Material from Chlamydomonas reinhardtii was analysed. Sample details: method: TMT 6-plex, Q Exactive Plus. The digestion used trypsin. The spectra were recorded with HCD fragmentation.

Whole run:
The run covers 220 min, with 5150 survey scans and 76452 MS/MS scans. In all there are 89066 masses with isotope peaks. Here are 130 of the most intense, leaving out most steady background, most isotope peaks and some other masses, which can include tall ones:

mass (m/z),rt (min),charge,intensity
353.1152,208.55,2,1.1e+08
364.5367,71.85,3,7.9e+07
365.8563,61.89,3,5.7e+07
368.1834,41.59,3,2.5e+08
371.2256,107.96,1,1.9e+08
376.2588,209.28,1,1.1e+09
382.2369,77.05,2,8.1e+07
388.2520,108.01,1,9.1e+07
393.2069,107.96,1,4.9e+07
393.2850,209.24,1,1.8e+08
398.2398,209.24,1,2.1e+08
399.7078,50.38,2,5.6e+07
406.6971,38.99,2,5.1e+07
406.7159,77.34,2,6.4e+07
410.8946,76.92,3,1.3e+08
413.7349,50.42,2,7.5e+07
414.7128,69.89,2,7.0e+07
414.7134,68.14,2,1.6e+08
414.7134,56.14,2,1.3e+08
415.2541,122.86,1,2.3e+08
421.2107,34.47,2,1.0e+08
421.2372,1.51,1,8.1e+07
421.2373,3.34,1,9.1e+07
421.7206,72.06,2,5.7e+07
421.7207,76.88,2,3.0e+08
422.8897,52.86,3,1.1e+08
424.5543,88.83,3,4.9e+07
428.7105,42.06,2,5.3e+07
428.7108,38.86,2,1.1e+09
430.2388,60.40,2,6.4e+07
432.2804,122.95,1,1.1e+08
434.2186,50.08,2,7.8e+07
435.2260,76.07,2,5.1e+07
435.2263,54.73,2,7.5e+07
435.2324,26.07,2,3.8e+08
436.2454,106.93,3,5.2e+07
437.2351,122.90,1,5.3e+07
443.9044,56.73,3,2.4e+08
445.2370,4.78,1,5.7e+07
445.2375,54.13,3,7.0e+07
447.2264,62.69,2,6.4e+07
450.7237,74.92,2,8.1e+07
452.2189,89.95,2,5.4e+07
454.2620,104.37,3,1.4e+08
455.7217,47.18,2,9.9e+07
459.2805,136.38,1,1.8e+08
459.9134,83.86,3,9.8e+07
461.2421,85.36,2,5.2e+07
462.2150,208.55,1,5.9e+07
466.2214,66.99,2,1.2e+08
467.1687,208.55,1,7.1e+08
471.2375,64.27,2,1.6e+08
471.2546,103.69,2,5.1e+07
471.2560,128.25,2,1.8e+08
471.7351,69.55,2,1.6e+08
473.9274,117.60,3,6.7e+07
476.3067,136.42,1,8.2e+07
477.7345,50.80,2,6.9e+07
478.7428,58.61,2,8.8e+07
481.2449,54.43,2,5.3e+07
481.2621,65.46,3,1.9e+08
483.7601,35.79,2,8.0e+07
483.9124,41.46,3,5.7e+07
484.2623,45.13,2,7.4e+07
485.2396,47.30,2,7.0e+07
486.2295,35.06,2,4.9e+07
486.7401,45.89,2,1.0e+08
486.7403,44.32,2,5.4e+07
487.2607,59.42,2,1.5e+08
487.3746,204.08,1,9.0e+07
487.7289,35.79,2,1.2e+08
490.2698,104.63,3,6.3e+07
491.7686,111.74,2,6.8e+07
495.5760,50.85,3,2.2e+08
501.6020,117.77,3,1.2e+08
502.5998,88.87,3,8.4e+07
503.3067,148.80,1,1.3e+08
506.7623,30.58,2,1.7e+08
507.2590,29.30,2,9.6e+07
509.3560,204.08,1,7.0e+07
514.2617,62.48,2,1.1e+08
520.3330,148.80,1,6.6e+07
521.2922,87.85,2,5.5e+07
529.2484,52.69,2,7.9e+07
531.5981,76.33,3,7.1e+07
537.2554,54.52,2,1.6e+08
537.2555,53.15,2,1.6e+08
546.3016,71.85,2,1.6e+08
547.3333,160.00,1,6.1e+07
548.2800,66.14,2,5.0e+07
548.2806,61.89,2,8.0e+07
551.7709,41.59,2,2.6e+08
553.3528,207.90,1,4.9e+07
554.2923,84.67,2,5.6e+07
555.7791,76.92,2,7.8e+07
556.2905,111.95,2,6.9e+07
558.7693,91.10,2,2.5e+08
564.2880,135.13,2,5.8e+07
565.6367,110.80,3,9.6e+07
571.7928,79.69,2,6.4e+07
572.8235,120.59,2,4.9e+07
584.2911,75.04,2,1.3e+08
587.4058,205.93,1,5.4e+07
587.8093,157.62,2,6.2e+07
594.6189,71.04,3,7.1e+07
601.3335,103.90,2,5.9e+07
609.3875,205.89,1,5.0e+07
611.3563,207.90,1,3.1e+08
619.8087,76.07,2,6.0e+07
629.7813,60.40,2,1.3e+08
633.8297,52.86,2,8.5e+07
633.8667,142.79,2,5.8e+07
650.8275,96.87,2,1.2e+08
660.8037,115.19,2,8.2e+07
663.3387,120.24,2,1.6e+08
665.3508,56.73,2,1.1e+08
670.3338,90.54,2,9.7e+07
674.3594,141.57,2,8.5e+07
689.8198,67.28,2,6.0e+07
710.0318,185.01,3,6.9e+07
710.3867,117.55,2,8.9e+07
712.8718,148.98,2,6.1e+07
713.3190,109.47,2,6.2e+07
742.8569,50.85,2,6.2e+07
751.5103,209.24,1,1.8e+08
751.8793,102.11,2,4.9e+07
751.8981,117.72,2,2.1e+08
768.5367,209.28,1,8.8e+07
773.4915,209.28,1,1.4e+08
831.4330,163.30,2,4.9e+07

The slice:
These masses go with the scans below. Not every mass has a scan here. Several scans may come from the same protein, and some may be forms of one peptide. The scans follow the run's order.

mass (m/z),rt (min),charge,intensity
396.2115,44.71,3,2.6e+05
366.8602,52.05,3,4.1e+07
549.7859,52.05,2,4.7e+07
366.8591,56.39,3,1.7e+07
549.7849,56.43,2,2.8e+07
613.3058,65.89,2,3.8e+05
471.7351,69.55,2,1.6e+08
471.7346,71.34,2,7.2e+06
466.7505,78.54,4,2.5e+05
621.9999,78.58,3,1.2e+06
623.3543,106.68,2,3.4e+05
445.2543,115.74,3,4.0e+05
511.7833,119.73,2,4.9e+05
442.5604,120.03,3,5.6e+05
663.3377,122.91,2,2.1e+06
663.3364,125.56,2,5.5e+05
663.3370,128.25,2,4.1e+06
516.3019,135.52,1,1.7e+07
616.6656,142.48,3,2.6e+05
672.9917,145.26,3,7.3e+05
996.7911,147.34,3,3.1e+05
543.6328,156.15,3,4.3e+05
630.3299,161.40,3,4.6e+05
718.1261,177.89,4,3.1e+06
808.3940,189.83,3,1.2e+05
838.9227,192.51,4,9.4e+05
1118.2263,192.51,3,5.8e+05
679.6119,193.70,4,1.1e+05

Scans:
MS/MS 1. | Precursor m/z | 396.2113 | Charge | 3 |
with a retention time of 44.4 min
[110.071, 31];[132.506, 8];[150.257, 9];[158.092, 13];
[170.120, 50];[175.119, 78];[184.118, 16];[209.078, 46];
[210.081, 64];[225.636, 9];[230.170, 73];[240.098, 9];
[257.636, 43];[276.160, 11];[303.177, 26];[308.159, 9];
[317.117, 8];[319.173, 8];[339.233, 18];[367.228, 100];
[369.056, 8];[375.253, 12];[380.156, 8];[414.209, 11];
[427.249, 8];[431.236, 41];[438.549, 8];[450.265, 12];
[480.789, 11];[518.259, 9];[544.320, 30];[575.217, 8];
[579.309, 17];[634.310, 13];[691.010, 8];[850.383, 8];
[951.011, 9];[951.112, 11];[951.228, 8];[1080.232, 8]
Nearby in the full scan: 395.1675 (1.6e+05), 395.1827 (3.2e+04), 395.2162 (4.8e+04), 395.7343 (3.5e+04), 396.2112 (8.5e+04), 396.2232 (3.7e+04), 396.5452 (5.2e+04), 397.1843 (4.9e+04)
Proposed peptides:
1. [TMT6plex]-HM[Oxidation]ELQQR	very high, 99%
Assignments:
110.07  Imm-H
158.09  y1-NH3+
175.12  y1+
184.12  b1++
230.17  whole tag
257.64  b2++
303.18  y2+
339.23  a1+
367.23  b1+
414.21  y3-NH3+
431.24  y3+
450.27  b2-CH4SO+
544.32  y4+
579.31  b3-CH4SO+

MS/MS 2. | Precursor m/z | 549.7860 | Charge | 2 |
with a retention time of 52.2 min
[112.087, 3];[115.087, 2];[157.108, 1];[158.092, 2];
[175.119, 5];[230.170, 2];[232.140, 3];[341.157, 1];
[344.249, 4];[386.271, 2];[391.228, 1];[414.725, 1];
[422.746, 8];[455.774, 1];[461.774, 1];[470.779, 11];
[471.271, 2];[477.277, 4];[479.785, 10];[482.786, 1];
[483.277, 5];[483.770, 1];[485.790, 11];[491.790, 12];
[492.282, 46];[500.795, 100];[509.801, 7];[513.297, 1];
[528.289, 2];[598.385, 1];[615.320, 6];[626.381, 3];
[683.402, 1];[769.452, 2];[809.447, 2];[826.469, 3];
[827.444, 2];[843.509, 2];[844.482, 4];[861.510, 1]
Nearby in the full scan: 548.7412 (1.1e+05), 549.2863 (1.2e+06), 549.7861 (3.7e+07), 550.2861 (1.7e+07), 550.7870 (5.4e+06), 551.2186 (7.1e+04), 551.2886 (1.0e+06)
Proposed peptides:
1. [TMT6plex]-RSGLGS[Phospho]GR	very high, 99%
Assignments:
112.09  Imm-R-NH3
157.11  y1-H2O+
158.09  y1-NH3+
175.12  y1+
230.17  whole tag
232.14  y2+
386.27  b1+
471.27  y5-H3PO4+
500.80  p-H3PO4++
513.30  b3-NH3+
528.29  y6-H3PO4+
615.32  y7-H3PO4+
626.38  b4-NH3+
683.40  b5-NH3+
769.45  b6-H3PO4+
826.47  b7-H3PO4+

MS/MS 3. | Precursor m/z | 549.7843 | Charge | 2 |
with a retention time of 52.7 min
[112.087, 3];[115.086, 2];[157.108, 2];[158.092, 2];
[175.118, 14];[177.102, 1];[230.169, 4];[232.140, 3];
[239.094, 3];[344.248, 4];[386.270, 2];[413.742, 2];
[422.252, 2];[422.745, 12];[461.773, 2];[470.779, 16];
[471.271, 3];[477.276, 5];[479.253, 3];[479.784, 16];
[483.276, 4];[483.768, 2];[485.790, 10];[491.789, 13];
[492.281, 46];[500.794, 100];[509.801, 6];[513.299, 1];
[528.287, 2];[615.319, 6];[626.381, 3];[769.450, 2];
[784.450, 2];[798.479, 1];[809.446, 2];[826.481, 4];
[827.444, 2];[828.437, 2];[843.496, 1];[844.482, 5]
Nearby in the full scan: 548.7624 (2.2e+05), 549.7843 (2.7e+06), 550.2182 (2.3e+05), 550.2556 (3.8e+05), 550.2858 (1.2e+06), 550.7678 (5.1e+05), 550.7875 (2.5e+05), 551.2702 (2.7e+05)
Same precursor as scan 2. Recurring here: scan 2's b1+, y1+ and y2+.
Proposed peptides:
1. [TMT6plex]-RSGLGS[Phospho]GR	very high, 99%
Assignments:
112.09  Imm-R-NH3
157.11  y1-H2O+
158.09  y1-NH3+
175.12  y1+
230.17  whole tag
232.14  y2+
386.27  b1+
413.74  b7-H3PO4++
471.27  y5-H3PO4+
500.79  p-H3PO4++
513.30  b3-NH3+
528.29  y6-H3PO4+
615.32  y7-H3PO4+
626.38  b4-NH3+
769.45  b6-H3PO4+
826.48  b7-H3PO4+

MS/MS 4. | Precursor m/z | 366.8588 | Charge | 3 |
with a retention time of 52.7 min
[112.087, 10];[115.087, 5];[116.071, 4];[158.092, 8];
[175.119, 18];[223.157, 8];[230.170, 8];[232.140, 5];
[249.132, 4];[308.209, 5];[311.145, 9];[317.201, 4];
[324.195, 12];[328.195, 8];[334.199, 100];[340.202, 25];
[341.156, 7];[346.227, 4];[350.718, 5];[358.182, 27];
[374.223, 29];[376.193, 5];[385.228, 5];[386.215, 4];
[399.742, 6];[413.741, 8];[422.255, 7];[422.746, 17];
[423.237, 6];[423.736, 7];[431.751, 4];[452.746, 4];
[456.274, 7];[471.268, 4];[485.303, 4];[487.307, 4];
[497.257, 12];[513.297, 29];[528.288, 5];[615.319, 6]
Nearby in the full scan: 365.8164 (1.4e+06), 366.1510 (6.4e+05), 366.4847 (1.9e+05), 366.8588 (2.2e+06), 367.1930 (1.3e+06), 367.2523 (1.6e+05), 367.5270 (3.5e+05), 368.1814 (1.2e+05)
Proposed peptides:
1. [TMT6plex]-RSGLGS[Phospho]GR	very high, 99%
Assignments:
112.09  Imm-R-NH3
158.09  y1-NH3+
175.12  y1+
230.17  whole tag
232.14  y2+
334.20  p-H3PO4+++
350.72  b5++
358.18  y4-H3PO4+
385.23  b6-H3PO4++
413.74  b7-H3PO4++
456.27  b2-NH3+
471.27  y5-H3PO4+
513.30  b3-NH3+
528.29  y6-H3PO4+
615.32  y7-H3PO4+

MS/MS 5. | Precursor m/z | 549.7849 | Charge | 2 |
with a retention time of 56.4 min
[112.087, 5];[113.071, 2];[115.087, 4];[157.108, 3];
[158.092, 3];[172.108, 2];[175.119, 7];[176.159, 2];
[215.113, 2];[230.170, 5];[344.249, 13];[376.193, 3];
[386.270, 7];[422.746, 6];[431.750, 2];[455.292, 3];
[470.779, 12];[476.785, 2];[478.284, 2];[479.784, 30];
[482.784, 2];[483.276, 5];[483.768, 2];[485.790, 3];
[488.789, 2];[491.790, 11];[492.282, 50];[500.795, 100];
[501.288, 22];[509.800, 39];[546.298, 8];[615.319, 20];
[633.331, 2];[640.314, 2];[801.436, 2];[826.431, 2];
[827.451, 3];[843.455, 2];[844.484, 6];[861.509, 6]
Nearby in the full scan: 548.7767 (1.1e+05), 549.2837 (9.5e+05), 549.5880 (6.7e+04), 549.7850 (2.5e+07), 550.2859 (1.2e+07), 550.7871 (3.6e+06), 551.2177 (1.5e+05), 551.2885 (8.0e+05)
Proposed peptides:
1. [TMT6plex]-RS[Phospho]GLGSGR	very high, 98%
Assignments:
112.09  Imm-R-NH3
157.11  y1-H2O+
158.09  y1-NH3+
175.12  y1+
215.11  y2-NH3+
230.17  whole tag
376.19  y4+
386.27  b1+
455.29  b2-H3PO4+
500.80  p-H3PO4++
546.30  y6+
615.32  y7-H3PO4+

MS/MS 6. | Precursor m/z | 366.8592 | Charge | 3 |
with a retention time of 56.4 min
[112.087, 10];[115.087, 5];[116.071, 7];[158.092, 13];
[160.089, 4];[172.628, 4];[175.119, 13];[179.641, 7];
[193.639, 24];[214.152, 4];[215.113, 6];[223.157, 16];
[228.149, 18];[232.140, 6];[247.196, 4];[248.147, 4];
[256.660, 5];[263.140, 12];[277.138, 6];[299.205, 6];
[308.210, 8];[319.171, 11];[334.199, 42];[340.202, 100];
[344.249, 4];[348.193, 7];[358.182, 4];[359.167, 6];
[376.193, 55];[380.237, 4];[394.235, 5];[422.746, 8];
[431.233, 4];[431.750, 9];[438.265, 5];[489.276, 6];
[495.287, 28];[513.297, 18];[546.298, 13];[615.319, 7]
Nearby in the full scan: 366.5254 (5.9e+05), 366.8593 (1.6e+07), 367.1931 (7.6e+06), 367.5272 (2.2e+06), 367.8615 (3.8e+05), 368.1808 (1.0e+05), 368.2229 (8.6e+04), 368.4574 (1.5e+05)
Same neutral mass as scan 5, at another charge and at about the same time. Recurring here: scan 5's y1+, y4+ and y6+.
Proposed peptides:
1. [TMT6plex]-RS[Phospho]GLGSGR	very high, 99%
Assignments:
112.09  Imm-R-NH3
158.09  y1-NH3+
160.09  y3++
175.12  y1+
193.64  b1++
215.11  y2-NH3+
228.15  b2-H3PO4++
232.14  y2+
256.66  b3-H3PO4++
277.14  b2++
319.17  y3+
334.20  p-H3PO4+++
358.18  y4-H2O+
359.17  y4-NH3+
376.19  y4+
489.28  y5+
546.30  y6+
615.32  y7-H3PO4+

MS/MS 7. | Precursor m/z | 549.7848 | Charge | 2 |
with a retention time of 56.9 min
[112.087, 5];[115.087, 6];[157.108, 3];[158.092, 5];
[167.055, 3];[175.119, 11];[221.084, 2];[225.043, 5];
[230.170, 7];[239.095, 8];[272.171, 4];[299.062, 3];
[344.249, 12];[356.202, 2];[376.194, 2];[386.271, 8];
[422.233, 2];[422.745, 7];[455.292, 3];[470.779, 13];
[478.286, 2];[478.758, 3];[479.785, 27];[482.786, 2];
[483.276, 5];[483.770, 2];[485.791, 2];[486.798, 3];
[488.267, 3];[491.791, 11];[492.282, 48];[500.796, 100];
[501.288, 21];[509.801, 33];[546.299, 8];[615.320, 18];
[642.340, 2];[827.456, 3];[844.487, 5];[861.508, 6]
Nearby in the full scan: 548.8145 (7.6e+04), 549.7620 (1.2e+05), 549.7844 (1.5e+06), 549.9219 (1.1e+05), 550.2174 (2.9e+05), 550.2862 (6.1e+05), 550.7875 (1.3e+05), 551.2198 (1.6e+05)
Same precursor as scan 5. The peaks in common include scan 5's b1+, y1+, y4+ and y6+.
Proposed peptides:
1. [TMT6plex]-RS[Phospho]GLGSGR	very high, 98%
Assignments:
112.09  Imm-R-NH3
157.11  y1-H2O+
158.09  y1-NH3+
175.12  y1+
230.17  whole tag
376.19  y4+
386.27  b1+
455.29  b2-H3PO4+
500.80  p-H3PO4++
546.30  y6+
615.32  y7-H3PO4+

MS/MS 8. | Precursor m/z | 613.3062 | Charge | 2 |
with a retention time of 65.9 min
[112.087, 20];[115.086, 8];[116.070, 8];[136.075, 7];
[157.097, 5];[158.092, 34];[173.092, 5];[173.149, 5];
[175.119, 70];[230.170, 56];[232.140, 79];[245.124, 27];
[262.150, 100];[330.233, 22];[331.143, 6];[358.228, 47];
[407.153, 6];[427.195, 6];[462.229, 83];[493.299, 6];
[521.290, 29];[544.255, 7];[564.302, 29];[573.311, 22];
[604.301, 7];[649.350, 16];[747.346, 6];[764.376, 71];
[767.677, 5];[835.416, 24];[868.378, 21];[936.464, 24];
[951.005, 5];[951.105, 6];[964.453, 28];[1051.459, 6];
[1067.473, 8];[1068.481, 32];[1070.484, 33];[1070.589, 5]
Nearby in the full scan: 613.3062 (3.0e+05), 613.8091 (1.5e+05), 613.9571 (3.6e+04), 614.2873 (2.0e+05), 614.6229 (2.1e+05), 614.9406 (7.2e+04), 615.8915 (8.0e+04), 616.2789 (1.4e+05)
Proposed peptides:
1. [TMT6plex]-QYQDAESR	very high, 99%
Assignments:
112.09  Imm-R-NH3
136.08  Imm-Y
158.09  y1-NH3+
175.12  y1+
230.17  whole tag
245.12  y2-NH3+
262.15  y2+
330.23  a1+
358.23  b1+
407.15  int YQD
462.23  y4+
493.30  a2+
521.29  b2+
604.30  p-H2O++
649.35  b3+
747.35  b4-NH3+
764.38  b4+
835.42  b5+
868.38  y7+
936.46  a6+
964.45  b6+

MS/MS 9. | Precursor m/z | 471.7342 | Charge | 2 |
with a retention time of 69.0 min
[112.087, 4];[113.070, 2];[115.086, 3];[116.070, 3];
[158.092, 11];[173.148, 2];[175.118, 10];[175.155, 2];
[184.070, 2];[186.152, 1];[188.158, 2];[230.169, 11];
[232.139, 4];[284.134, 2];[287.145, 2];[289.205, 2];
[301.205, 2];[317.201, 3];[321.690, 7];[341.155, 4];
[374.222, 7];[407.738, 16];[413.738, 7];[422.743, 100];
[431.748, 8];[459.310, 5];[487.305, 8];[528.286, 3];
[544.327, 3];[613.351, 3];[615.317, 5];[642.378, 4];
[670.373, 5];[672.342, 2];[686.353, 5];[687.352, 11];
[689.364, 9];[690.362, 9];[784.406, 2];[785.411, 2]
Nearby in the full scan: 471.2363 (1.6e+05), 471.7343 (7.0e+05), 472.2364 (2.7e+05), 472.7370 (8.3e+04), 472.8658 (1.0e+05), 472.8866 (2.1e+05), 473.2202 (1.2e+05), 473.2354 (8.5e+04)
Proposed peptides:
1. [TMT6plex]-SGLGS[Phospho]GR	very high, 99%
Assignments:
112.09  Imm-R-NH3
158.09  y1-NH3+
175.12  y1+
230.17  whole tag
232.14  y2+
289.21  a1+
317.20  b1+
374.22  b2+
422.74  p-H3PO4++
459.31  a3+
487.31  b3+
528.29  y6-H3PO4+
544.33  b4+
613.35  b5-H3PO4+
670.37  b6-H3PO4+

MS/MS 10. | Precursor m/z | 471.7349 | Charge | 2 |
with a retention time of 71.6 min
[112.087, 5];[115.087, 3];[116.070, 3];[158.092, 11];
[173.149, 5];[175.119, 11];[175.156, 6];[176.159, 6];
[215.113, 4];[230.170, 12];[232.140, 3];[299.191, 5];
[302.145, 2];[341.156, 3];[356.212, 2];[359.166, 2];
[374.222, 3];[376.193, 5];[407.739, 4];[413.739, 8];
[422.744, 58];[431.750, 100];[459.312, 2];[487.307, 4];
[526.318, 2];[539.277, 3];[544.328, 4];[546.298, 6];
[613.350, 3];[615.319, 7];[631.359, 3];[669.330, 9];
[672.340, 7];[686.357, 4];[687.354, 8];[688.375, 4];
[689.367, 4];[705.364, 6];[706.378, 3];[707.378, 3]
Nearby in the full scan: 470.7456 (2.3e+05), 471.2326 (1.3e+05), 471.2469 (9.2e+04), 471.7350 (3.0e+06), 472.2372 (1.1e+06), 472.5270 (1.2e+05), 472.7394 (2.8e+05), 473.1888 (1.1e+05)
Relative to scan 7, this peptide measures about 156.10 Da lighter. The peaks in common include that scan's y1+, y4+ and y6+.
Proposed peptides:
1. [TMT6plex]-S[Phospho]GLGSGR	very high, 99%
Assignments:
112.09  Imm-R-NH3
158.09  y1-NH3+
175.12  y1+
215.11  y2-NH3+
230.17  whole tag
232.14  y2+
302.15  y3-NH3+
356.21  b2-H3PO4+
359.17  y4-NH3+
376.19  y4+
422.74  p-H3PO4++
526.32  b4-H3PO4+
539.28  a3+
546.30  y6+
613.35  b5-H3PO4+

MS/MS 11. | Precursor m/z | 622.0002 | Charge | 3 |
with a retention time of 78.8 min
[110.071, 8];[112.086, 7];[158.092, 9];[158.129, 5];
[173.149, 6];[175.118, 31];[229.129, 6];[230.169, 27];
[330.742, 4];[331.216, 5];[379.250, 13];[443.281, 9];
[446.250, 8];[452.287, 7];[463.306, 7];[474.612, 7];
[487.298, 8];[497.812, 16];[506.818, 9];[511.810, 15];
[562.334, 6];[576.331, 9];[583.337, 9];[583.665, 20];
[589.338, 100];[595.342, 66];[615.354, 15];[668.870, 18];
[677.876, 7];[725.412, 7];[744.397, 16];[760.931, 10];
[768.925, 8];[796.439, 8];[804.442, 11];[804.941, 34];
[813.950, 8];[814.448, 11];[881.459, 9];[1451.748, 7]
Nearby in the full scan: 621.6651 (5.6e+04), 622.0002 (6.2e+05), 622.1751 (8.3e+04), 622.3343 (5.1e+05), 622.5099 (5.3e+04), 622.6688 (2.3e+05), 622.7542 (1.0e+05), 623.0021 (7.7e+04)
Proposed peptides:
1. [TMT6plex]-TK[TMT6plex]S[Phospho]QHEQGIAAR	high, 95%
Assignments:
110.07  Imm-H
112.09  Imm-R-NH3
158.09  y1-NH3+
175.12  y1+
229.13  y2-NH3+
230.17  whole tag
331.22  b1+
379.25  b3-H3PO4++
443.28  b4-H3PO4++
487.30  y5+
511.81  b5-H3PO4++
576.33  b6-H3PO4++
589.34  p-H3PO4+++
615.35  y6+
668.87  b8-H3PO4++
725.41  b9-H3PO4++
744.40  y7+
760.93  b10-H3PO4++
881.46  y8+

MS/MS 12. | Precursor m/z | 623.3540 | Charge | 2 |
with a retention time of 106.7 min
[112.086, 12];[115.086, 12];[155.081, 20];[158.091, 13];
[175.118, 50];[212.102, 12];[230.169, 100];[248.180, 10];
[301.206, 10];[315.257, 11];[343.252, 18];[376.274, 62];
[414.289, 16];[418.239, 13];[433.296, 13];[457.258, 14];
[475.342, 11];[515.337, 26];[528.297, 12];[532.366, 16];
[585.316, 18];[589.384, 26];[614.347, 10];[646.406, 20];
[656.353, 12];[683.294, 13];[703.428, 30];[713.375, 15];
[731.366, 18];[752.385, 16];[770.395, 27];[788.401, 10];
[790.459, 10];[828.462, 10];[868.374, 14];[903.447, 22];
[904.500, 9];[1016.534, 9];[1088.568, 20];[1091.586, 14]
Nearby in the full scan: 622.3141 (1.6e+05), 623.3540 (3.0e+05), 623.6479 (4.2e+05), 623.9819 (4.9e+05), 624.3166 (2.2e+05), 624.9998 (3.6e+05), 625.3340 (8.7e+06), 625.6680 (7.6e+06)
Proposed peptides:
1. [TMT6plex]-LATPSEATAR	very high, 99%
Assignments:
112.09  Imm-R-NH3
158.09  y1-NH3+
175.12  y1+
230.17  whole tag
315.26  a1+
343.25  b1+
414.29  b2+
418.24  y4+
515.34  b3+
614.35  p-H2O++
731.37  y7+
828.46  b6+
903.45  y9+

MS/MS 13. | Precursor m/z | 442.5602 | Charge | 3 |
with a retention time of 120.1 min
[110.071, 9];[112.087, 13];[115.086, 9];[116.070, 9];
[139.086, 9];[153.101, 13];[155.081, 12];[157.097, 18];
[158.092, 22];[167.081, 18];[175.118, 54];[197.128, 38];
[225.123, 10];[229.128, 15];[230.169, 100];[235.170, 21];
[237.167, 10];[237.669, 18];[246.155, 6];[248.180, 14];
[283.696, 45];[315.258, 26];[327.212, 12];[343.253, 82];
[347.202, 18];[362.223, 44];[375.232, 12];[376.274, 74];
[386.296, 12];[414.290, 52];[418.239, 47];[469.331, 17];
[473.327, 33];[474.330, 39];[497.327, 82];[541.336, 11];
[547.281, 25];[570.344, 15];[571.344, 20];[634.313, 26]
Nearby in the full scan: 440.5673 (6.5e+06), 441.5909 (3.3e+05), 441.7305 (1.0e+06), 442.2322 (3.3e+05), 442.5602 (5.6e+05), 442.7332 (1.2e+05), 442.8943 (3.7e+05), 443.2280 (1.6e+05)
Compared with scan 12, the neutral mass is about 79.97 Da heavier. Shared peaks include that scan's b1+, b2+, y1+ and y4+.
Proposed peptides:
1. [TMT6plex]-LAT[Phospho]PSEATAR	very high, 99%
Assignments:
112.09  Imm-R-NH3
158.09  y1-NH3+
175.12  y1+
229.13  y2-NH3+
230.17  whole tag
246.16  y2+
315.26  a1+
343.25  b1+
347.20  y3+
386.30  a2+
414.29  b2+
418.24  y4+
497.33  b3-H3PO4+
547.28  y5+
634.31  y6+

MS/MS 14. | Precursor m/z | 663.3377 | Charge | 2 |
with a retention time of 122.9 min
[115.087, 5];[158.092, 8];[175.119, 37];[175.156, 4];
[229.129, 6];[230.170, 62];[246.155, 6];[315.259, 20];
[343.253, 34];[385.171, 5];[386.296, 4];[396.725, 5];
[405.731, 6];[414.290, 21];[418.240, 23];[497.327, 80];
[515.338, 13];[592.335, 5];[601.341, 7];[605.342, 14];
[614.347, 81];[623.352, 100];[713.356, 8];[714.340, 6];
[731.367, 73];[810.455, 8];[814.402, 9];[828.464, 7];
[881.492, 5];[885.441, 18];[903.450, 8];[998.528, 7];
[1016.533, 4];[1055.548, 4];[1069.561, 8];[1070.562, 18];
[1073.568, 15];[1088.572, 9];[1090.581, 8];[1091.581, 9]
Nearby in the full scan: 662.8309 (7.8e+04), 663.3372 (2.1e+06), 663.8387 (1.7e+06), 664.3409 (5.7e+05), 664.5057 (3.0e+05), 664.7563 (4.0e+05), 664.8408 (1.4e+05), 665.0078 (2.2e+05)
Same neutral mass as scan 13, at another charge, but 3 min later. Shared peaks include scan 13's b1+, b2+, y1+, y2+ and y4+.
Proposed peptides:
1. [TMT6plex]-LAT[Phospho]PSEATAR	very high, 98%
Assignments:
158.09  y1-NH3+
175.12  y1+
229.13  y2-NH3+
230.17  whole tag
246.16  y2+
315.26  a1+
343.25  b1+
385.17  int PSEA
386.30  a2+
414.29  b2+
418.24  y4+
497.33  b3-H3PO4+
614.35  p-H3PO4++
713.36  y7-H2O+
714.34  y7-NH3+
731.37  y7+
810.46  b6-H3PO4+
814.40  y8-H3PO4+
881.49  b7-H3PO4+
885.44  y9-H3PO4+

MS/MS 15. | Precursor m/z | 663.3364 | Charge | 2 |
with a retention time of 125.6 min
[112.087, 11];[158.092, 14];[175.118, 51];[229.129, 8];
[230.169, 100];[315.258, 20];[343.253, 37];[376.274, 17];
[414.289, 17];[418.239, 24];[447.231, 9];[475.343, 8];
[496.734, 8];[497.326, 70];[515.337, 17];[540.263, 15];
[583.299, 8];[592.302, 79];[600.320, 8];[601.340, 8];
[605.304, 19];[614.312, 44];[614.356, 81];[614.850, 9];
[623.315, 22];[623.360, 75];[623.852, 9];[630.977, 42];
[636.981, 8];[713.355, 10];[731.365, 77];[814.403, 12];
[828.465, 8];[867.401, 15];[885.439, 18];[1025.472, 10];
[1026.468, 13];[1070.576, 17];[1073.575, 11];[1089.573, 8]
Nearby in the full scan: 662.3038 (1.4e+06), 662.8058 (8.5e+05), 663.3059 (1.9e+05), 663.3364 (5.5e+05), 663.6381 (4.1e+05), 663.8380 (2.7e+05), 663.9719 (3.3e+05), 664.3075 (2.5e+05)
Same neutral mass as scan 13, at another charge, but 6 min later. The peaks in common include scan 13's b1+, b2+, y1+ and y4+.
Proposed peptides:
1. [TMT6plex]-LAT[Phospho]PSEATAR	high, 95%
Assignments:
112.09  Imm-R-NH3
158.09  y1-NH3+
175.12  y1+
229.13  y2-NH3+
230.17  whole tag
315.26  a1+
343.25  b1+
414.29  b2+
418.24  y4+
497.33  b3-H3PO4+
713.36  y7-H2O+
731.37  y7+
814.40  y8-H3PO4+
885.44  y9-H3PO4+

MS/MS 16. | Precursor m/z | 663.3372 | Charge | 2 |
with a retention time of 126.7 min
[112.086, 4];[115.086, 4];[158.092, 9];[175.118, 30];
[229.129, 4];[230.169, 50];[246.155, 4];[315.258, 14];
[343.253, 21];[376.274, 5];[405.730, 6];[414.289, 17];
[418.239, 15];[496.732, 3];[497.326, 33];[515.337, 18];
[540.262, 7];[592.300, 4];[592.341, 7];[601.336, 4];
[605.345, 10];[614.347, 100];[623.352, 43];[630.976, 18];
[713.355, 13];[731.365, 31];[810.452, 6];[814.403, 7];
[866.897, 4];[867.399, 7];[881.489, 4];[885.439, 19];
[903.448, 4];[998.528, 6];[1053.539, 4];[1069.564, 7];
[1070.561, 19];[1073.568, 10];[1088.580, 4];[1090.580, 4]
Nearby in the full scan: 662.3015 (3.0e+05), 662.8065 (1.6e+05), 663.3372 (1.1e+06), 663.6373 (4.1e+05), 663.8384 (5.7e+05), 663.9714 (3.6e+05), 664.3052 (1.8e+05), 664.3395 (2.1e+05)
The same precursor as scan 14, but 4 min later. The peaks in common include scan 14's b1+, b2+, y1+, y2+, y4+ and y7+.
Proposed peptides:
1. [TMT6plex]-LAT[Phospho]PSEATAR	low, 60%
2. [TMT6plex]-LATPS[Phospho]EATAR	low, 40%
The doubt is over which residue is modified.
Assignments for the first candidate:
112.09  Imm-R-NH3
158.09  y1-NH3+
175.12  y1+
229.13  y2-NH3+
230.17  whole tag
246.16  y2+
315.26  a1+
343.25  b1+
414.29  b2+
418.24  y4+
497.33  b3-H3PO4+
614.35  p-H3PO4++
713.36  y7-H2O+
731.37  y7+
810.45  b6-H3PO4+
814.40  y8-H3PO4+
881.49  b7-H3PO4+
885.44  y9-H3PO4+

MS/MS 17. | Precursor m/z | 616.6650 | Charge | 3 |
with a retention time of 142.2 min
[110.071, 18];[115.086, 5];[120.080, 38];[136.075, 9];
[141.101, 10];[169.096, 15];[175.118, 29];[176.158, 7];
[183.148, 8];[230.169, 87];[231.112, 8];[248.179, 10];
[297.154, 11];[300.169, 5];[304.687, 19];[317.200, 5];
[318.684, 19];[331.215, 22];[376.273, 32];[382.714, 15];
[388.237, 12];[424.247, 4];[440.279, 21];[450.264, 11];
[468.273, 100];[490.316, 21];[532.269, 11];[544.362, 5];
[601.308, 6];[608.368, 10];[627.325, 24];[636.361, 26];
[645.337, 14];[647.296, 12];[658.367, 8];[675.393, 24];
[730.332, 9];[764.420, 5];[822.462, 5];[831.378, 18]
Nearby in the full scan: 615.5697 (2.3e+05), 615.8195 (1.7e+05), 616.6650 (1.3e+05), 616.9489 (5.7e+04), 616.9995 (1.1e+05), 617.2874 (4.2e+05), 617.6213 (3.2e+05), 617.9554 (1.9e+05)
Proposed peptides:
1. [TMT6plex]-THPAQFDFGQNK[TMT6plex]	very high, 99%
Assignments:
110.07  Imm-H
120.08  Imm-F
141.10  int PA-CO
169.10  int PA
230.17  whole tag
297.15  int PAQ
318.68  b4++
331.22  b1+
376.27  y1+
382.71  b5++
440.28  a2+
450.26  b2-H2O+
468.27  b2+
490.32  y2+
608.37  a4+
636.36  b4+
658.37  y4-NH3+
675.39  y4+
764.42  b5+
822.46  y5+

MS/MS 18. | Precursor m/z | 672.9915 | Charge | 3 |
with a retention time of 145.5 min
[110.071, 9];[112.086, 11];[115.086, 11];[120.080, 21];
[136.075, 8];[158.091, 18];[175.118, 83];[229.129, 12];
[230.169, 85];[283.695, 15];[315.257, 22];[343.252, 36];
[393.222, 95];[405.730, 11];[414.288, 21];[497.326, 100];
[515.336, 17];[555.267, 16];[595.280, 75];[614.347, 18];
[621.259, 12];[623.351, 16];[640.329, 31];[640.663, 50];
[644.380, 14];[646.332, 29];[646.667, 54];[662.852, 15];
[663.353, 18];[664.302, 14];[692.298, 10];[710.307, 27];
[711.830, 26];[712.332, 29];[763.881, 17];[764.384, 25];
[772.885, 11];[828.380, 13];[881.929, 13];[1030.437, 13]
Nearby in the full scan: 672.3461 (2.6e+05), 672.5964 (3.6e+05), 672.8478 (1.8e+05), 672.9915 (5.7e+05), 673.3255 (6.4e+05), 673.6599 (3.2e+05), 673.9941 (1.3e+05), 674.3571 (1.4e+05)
Against scan 14, this peptide measures about 691.29 Da heavier. Recurring here: scan 14's b1+, b2+ and y1+.
Proposed peptides:
1. [TMT6plex]-LATPSEATARN[Deamidated]S[Phospho]DFAR	low, 55%
Assignments:
112.09  Imm-R-NH3
120.08  Imm-F
158.09  y1-NH3+
175.12  y1+
229.13  y2-NH3+
230.17  whole tag
315.26  a1+
343.25  b1+
393.22  y3+
414.29  b2+
497.33  b3-H2O+
515.34  b3+
614.35  b10++
640.33  p-H3PO4+++
640.66  p-H3PO4+++ isotope
662.85  b11-H2O++
663.35  b11-H2O++ isotope
692.30  y6-H3PO4+
763.88  b13-H3PO4++
764.38  b13-H3PO4++ isotope

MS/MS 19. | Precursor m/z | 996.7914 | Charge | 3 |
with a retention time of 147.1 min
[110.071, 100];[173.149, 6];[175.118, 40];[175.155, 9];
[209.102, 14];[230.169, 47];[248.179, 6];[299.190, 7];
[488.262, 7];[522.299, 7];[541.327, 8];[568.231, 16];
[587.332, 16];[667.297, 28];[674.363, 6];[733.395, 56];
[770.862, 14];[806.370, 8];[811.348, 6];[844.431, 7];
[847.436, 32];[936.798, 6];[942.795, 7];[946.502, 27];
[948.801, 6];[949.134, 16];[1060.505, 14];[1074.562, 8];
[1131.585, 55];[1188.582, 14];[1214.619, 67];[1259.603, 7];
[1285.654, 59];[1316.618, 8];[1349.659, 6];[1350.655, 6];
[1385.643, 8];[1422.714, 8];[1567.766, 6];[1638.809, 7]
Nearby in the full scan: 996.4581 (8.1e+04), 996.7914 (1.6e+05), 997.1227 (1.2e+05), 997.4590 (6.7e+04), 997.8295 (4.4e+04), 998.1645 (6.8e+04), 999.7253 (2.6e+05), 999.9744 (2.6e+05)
Proposed peptides:
1. [TMT6plex]-SGNVST[Phospho]SSEQAGSHAM[Oxidation]GQVNPNAYLR selected as M+1	very low, 35%
2. [TMT6plex]-SGNVSTS[Phospho]SEQAGSHAM[Oxidation]GQVNPNAYLR selected as M+1	very low, 30%
3. [TMT6plex]-SGNVSTSS[Phospho]EQAGSHAM[Oxidation]GQVNPNAYLR selected as M+1	very low, 15%
4. [TMT6plex]-S[Phospho]GNVSTSSEQAGSHAM[Oxidation]GQVNPNAYLR selected as M+1	very low, 15%
The doubt is over which residue is modified.
Assignments for the first candidate:
110.07  Imm-H
175.12  y1+
209.10  int HA
230.17  whole tag
488.26  b3+
522.30  y4+
587.33  b4+
674.36  b5+
733.40  y6+
770.86  b14-H3PO4++
806.37  b15-H3PO4++
844.43  b7-H3PO4+
847.44  y7+
946.50  y8+
1060.51  b9-H3PO4+
1074.56  y9+
1131.59  y10+
1214.62  y11-CH4SO+
1259.60  b11-H3PO4+
1285.65  y12-CH4SO+
1316.62  b12-H3PO4+
1349.66  y12+
1350.66  y12+ isotope
1422.71  y13-CH4SO+

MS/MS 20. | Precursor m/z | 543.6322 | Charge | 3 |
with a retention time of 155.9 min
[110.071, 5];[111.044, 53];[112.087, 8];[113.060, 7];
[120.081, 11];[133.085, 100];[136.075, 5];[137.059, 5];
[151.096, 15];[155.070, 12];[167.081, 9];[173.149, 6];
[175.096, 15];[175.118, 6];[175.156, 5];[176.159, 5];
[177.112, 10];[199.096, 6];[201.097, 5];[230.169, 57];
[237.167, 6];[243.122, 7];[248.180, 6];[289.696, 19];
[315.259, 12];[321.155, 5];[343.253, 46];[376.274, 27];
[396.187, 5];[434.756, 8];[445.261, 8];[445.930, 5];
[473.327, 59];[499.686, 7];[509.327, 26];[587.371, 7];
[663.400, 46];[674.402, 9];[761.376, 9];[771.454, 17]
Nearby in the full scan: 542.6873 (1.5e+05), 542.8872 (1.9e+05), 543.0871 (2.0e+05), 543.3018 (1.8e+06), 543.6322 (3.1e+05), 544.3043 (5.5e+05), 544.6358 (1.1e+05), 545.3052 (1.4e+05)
Proposed peptides:
1. [TMT6plex]-LPS[Phospho]PGPPSNPK[TMT6plex]	very high, 99%
Assignments:
230.17  whole tag
237.17  y2++
315.26  a1+
343.25  b1+
376.27  y1+
396.19  int PPSN
434.76  y6++
473.33  y2+
509.33  b3-H3PO4+
587.37  y3+
663.40  b5-H3PO4+
674.40  y4+
761.38  b5+
771.45  y5+

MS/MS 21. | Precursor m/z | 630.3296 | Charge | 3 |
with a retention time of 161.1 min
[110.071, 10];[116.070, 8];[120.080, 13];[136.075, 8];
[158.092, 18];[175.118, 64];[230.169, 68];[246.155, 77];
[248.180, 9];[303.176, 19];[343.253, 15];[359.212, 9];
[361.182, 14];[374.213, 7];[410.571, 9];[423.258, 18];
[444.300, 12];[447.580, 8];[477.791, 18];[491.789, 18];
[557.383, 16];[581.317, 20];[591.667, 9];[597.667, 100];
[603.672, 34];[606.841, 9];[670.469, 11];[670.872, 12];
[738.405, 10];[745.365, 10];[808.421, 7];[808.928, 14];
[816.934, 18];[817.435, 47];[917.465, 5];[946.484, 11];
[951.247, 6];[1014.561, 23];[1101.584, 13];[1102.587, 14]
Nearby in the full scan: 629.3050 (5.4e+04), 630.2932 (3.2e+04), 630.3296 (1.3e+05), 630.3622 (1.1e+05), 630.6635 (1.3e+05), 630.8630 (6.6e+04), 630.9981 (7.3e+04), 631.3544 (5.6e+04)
Proposed peptides:
1. [TMT6plex]-EK[TMT6plex]EHFT[Phospho]QYLR	low, 40%
Assignments:
110.07  Imm-H
120.08  Imm-F
136.08  Imm-Y
158.09  y1-NH3+
175.12  y1+
230.17  whole tag
359.21  b1+
423.26  b3++
491.79  b4++
597.67  p-H3PO4+++
606.84  b6-H3PO4++
670.87  b7-H3PO4++
946.48  y7-H3PO4+
Probably co-isolated: [TMT6plex]-LTLINDDAR/2 at m/z 630.36, with y2+ 246.16, y3+ 361.18, b2+ 444.30, b3+ 557.38, b4+ 670.47, y8+ 917.47, b7+ 1014.56

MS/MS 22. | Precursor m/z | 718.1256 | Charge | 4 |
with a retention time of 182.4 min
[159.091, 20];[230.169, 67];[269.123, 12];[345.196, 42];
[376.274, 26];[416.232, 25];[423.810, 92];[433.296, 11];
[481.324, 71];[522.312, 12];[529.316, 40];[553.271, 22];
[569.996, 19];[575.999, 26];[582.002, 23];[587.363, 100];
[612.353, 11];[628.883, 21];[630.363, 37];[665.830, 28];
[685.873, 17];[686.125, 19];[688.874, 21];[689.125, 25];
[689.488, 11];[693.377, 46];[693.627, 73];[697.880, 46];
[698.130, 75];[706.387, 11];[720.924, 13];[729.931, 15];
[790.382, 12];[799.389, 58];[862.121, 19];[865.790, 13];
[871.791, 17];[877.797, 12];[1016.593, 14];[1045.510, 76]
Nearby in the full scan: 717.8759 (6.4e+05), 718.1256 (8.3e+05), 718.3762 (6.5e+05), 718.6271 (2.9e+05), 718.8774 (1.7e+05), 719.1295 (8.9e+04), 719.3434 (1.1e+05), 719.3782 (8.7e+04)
Proposed peptides: not identified

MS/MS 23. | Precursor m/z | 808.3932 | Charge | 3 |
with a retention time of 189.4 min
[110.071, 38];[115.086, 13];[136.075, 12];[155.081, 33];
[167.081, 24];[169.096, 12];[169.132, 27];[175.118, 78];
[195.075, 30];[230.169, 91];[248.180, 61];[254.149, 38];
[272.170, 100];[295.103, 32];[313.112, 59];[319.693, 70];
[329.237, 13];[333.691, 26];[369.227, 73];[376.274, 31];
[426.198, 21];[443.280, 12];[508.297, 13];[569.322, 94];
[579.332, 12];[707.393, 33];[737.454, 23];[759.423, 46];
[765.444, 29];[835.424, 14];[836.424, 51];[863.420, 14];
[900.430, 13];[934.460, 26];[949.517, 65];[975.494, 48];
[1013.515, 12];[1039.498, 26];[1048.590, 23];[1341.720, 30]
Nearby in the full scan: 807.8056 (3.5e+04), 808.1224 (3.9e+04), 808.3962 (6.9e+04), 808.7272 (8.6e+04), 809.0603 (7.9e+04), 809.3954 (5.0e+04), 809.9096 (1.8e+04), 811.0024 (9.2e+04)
Proposed peptides:
1. [TMT6plex]-VGGGS[Phospho]PVATM[Oxidation]EVLEQAHM[Oxidation]IR	high, 90%
Assignments:
110.07  Imm-H
175.12  y1+
230.17  whole tag
329.24  b1+
443.28  b3+
508.30  y4-CH4SO+
569.32  b5-H3PO4+
579.33  y5-CH4SO+
707.39  y6-CH4SO+
765.44  b7-H3PO4+
835.42  a7+
863.42  b7+
900.43  y7+
934.46  b8+
949.52  y8-CH4SO+
1013.52  y8+
1048.59  y9-CH4SO+

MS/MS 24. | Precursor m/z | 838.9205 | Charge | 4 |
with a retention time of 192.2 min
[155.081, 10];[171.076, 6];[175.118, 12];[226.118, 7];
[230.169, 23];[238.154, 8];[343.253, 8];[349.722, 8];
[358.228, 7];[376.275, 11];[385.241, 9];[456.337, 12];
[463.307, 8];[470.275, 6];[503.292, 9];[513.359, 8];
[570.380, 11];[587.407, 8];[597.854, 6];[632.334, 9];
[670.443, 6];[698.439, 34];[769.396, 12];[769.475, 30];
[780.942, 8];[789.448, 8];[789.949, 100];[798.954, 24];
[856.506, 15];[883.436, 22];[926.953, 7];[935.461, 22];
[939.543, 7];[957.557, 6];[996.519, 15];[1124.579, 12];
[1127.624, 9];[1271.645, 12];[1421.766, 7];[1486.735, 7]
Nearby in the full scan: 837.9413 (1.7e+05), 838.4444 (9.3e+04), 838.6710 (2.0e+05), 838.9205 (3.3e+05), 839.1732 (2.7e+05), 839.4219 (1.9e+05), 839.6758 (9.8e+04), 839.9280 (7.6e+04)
Proposed peptides:
1. [TMT6plex]-LIGGQASTTSLGS[Phospho]PGAGTSQFQINHENTLR selected as M+1	low, 60%
2. [TMT6plex]-LIGGQASTTS[Phospho]LGSPGAGTSQFQINHENTLR selected as M+1	very low, 25%
3. [TMT6plex]-LIGGQASTT[Phospho]SLGSPGAGTSQFQINHENTLR selected as M+1	very low, 5%
4. [TMT6plex]-LIGGQAST[Phospho]TSLGSPGAGTSQFQINHENTLR selected as M+1	very low, 5%
The doubt is over which residue is modified.
Assignments for the first candidate:
155.08  int PG
175.12  y1+
226.12  int PGA
230.17  whole tag
343.25  b1+
456.34  b2+
503.29  y4+
513.36  b3+
570.38  b4+
632.33  y5+
670.44  a5+
698.44  b5+
769.40  y6+
769.48  b6+
856.51  b7+
883.44  y7+
926.95  y17-NH3++
935.46  y17++
939.54  b8-H2O+
957.56  b8+
996.52  y8+
1124.58  y9+
1127.62  b10-H2O+
1271.65  y10+
1486.74  y12+

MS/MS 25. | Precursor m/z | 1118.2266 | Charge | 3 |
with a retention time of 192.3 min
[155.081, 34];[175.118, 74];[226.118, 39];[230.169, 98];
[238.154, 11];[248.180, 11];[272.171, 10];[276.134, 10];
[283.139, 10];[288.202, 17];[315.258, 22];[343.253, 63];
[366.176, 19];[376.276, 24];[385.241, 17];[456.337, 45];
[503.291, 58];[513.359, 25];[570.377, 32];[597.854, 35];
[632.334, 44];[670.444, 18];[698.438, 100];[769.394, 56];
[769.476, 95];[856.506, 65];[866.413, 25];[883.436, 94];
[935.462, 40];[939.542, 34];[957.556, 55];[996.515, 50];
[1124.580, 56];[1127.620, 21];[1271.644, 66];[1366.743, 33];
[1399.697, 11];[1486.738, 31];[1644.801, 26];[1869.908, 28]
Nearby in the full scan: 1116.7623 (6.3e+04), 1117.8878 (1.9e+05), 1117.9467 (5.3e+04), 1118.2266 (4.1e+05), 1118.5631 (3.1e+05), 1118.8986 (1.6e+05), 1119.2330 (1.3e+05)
Proposed peptides:
1. [TMT6plex]-LIGGQASTTSLGS[Phospho]PGAGTSQFQINHENTLR selected as M+1	moderate, 75%
2. [TMT6plex]-LIGGQASTTS[Phospho]LGSPGAGTSQFQINHENTLR selected as M+1	very low, 20%
The doubt is over which residue is modified.
Assignments for the first candidate:
155.08  int PG
175.12  y1+
226.12  int PGA
230.17  whole tag
276.13  int QF
283.14  int PGAG
288.20  y2+
315.26  a1+
343.25  b1+
456.34  b2+
503.29  y4+
513.36  b3+
570.38  b4+
632.33  y5+
670.44  a5+
698.44  b5+
769.39  y6+
769.48  b6+
856.51  b7+
866.41  y7-NH3+
883.44  y7+
935.46  y17++
939.54  b8-H2O+
957.56  b8+
996.52  y8+
1124.58  y9+
1127.62  b10-H2O+
1271.64  y10+
1399.70  y11+
1486.74  y12+
1644.80  y14+
1869.91  y17+

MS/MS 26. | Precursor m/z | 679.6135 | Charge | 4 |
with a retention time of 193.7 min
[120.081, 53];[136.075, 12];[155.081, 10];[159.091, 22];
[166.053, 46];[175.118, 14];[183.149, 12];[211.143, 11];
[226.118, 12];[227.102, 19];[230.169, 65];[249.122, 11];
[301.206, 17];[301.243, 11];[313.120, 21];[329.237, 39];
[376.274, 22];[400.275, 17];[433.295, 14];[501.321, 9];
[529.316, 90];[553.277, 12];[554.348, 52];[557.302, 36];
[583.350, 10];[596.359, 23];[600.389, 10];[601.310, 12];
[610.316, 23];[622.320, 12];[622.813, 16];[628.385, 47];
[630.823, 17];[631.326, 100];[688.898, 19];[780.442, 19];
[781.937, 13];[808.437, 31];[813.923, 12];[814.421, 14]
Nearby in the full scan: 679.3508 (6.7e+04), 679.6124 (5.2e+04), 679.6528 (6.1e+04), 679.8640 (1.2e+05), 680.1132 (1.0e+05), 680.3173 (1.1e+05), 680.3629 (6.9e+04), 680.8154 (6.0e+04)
Proposed peptides:
1. [TMT6plex]-VPQPEFQWT[Phospho]QK[TMT6plex]PDYGK[TMT6plex]	high, 90%
Assignments:
120.08  Imm-F
136.08  Imm-Y
159.09  Imm-W
230.17  whole tag
301.24  a1+
329.24  b1+
376.27  y1+
433.30  y2+
554.35  b3+
583.35  y6++
596.36  y3+
688.90  y8-H3PO4++
780.44  b5+
781.94  y9-H3PO4++
808.44  y5+

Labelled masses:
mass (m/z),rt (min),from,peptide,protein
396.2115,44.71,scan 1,[TMT6plex]-HM[Oxidation]ELQQR,Uncharacterized protein (A8IVW2)
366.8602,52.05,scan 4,[TMT6plex]-RSGLGS[Phospho]GR,Uncharacterized protein (A8IVW2)
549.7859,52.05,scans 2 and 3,[TMT6plex]-RSGLGS[Phospho]GR,Uncharacterized protein (A8IVW2)
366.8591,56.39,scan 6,[TMT6plex]-RS[Phospho]GLGSGR,Uncharacterized protein (A8IVW2)
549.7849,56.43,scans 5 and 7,[TMT6plex]-RS[Phospho]GLGSGR,Uncharacterized protein (A8IVW2)
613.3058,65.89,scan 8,[TMT6plex]-QYQDAESR,Uncharacterized protein (A8IVW2)
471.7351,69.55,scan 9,[TMT6plex]-SGLGS[Phospho]GR,Uncharacterized protein (A8IVW2)
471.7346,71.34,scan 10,[TMT6plex]-S[Phospho]GLGSGR,Uncharacterized protein (A8IVW2)
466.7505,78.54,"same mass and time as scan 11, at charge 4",[TMT6plex]-TK[TMT6plex]S[Phospho]QHEQGIAAR,Uncharacterized protein (A8IVW2)
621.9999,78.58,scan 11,[TMT6plex]-TK[TMT6plex]S[Phospho]QHEQGIAAR,Uncharacterized protein (A8IVW2)
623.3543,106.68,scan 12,[TMT6plex]-LATPSEATAR,Uncharacterized protein (A8IVW2)
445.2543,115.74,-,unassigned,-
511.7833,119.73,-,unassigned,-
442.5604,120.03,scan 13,[TMT6plex]-LAT[Phospho]PSEATAR,Uncharacterized protein (A8IVW2)
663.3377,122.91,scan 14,[TMT6plex]-LAT[Phospho]PSEATAR,Uncharacterized protein (A8IVW2)
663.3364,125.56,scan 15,[TMT6plex]-LAT[Phospho]PSEATAR,Uncharacterized protein (A8IVW2)
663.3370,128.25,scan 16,[TMT6plex]-LAT[Phospho]PSEATAR (site uncertain),Uncharacterized protein (A8IVW2)
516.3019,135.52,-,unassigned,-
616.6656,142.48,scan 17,[TMT6plex]-THPAQFDFGQNK[TMT6plex],Uncharacterized protein (A8J098)
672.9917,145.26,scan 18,[TMT6plex]-LATPSEATARN[Deamidated]S[Phospho]DFAR (uncertain),"Uncharacterized protein (A8IVW2), if the peptide is right"
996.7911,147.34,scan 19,[TMT6plex]-SGNVST[Phospho]SSEQAGSHAM[Oxidation]GQVNPNAYLR selected as M+1 (site uncertain),Uncharacterized protein (A8IVW2)
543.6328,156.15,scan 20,[TMT6plex]-LPS[Phospho]PGPPSNPK[TMT6plex],Uncharacterized protein (A8J098)
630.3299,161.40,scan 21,[TMT6plex]-EK[TMT6plex]EHFT[Phospho]QYLR (only a guess),"Uncharacterized protein (A8J098), if the peptide is right"
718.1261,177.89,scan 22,unassigned,-
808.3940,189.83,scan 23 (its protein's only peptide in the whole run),[TMT6plex]-VGGGS[Phospho]PVATM[Oxidation]EVLEQAHM[Oxidation]IR,Protein kinase domain-containing protein (A0A2K3E755) (rests on one peptide)
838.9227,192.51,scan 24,[TMT6plex]-LIGGQASTTSLGS[Phospho]PGAGTSQFQINHENTLR selected as M+1 (site uncertain),Uncharacterized protein (A8IVW2)
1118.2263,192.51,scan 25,[TMT6plex]-LIGGQASTTSLGS[Phospho]PGAGTSQFQINHENTLR selected as M+1 (site uncertain),Uncharacterized protein (A8IVW2)
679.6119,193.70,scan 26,[TMT6plex]-VPQPEFQWT[Phospho]QK[TMT6plex]PDYGK[TMT6plex],Uncharacterized protein (A8J098)

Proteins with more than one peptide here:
- Scans 1, 2, 3, 4, 5, 6, 7, 8, 9, 10, 11, 12, 13, 14, 15, 16, 19, 24 and 25: 8 peptides of Uncharacterized protein (CHLRE_12g531800v5, A8IVW2). These scans cover residues 6-43, 118-124, 169-194, 235-244, 262-273 and 444-451 of its 507 residues. Scan 18 may belong here too.
- Scans 17, 20 and 26: 3 peptides of Uncharacterized protein (CHLRE_09g393954v5, A8J098). These scans cover residues 31-42, 70-80 and 120-135 of its 240 residues. Scan 21 may belong here too.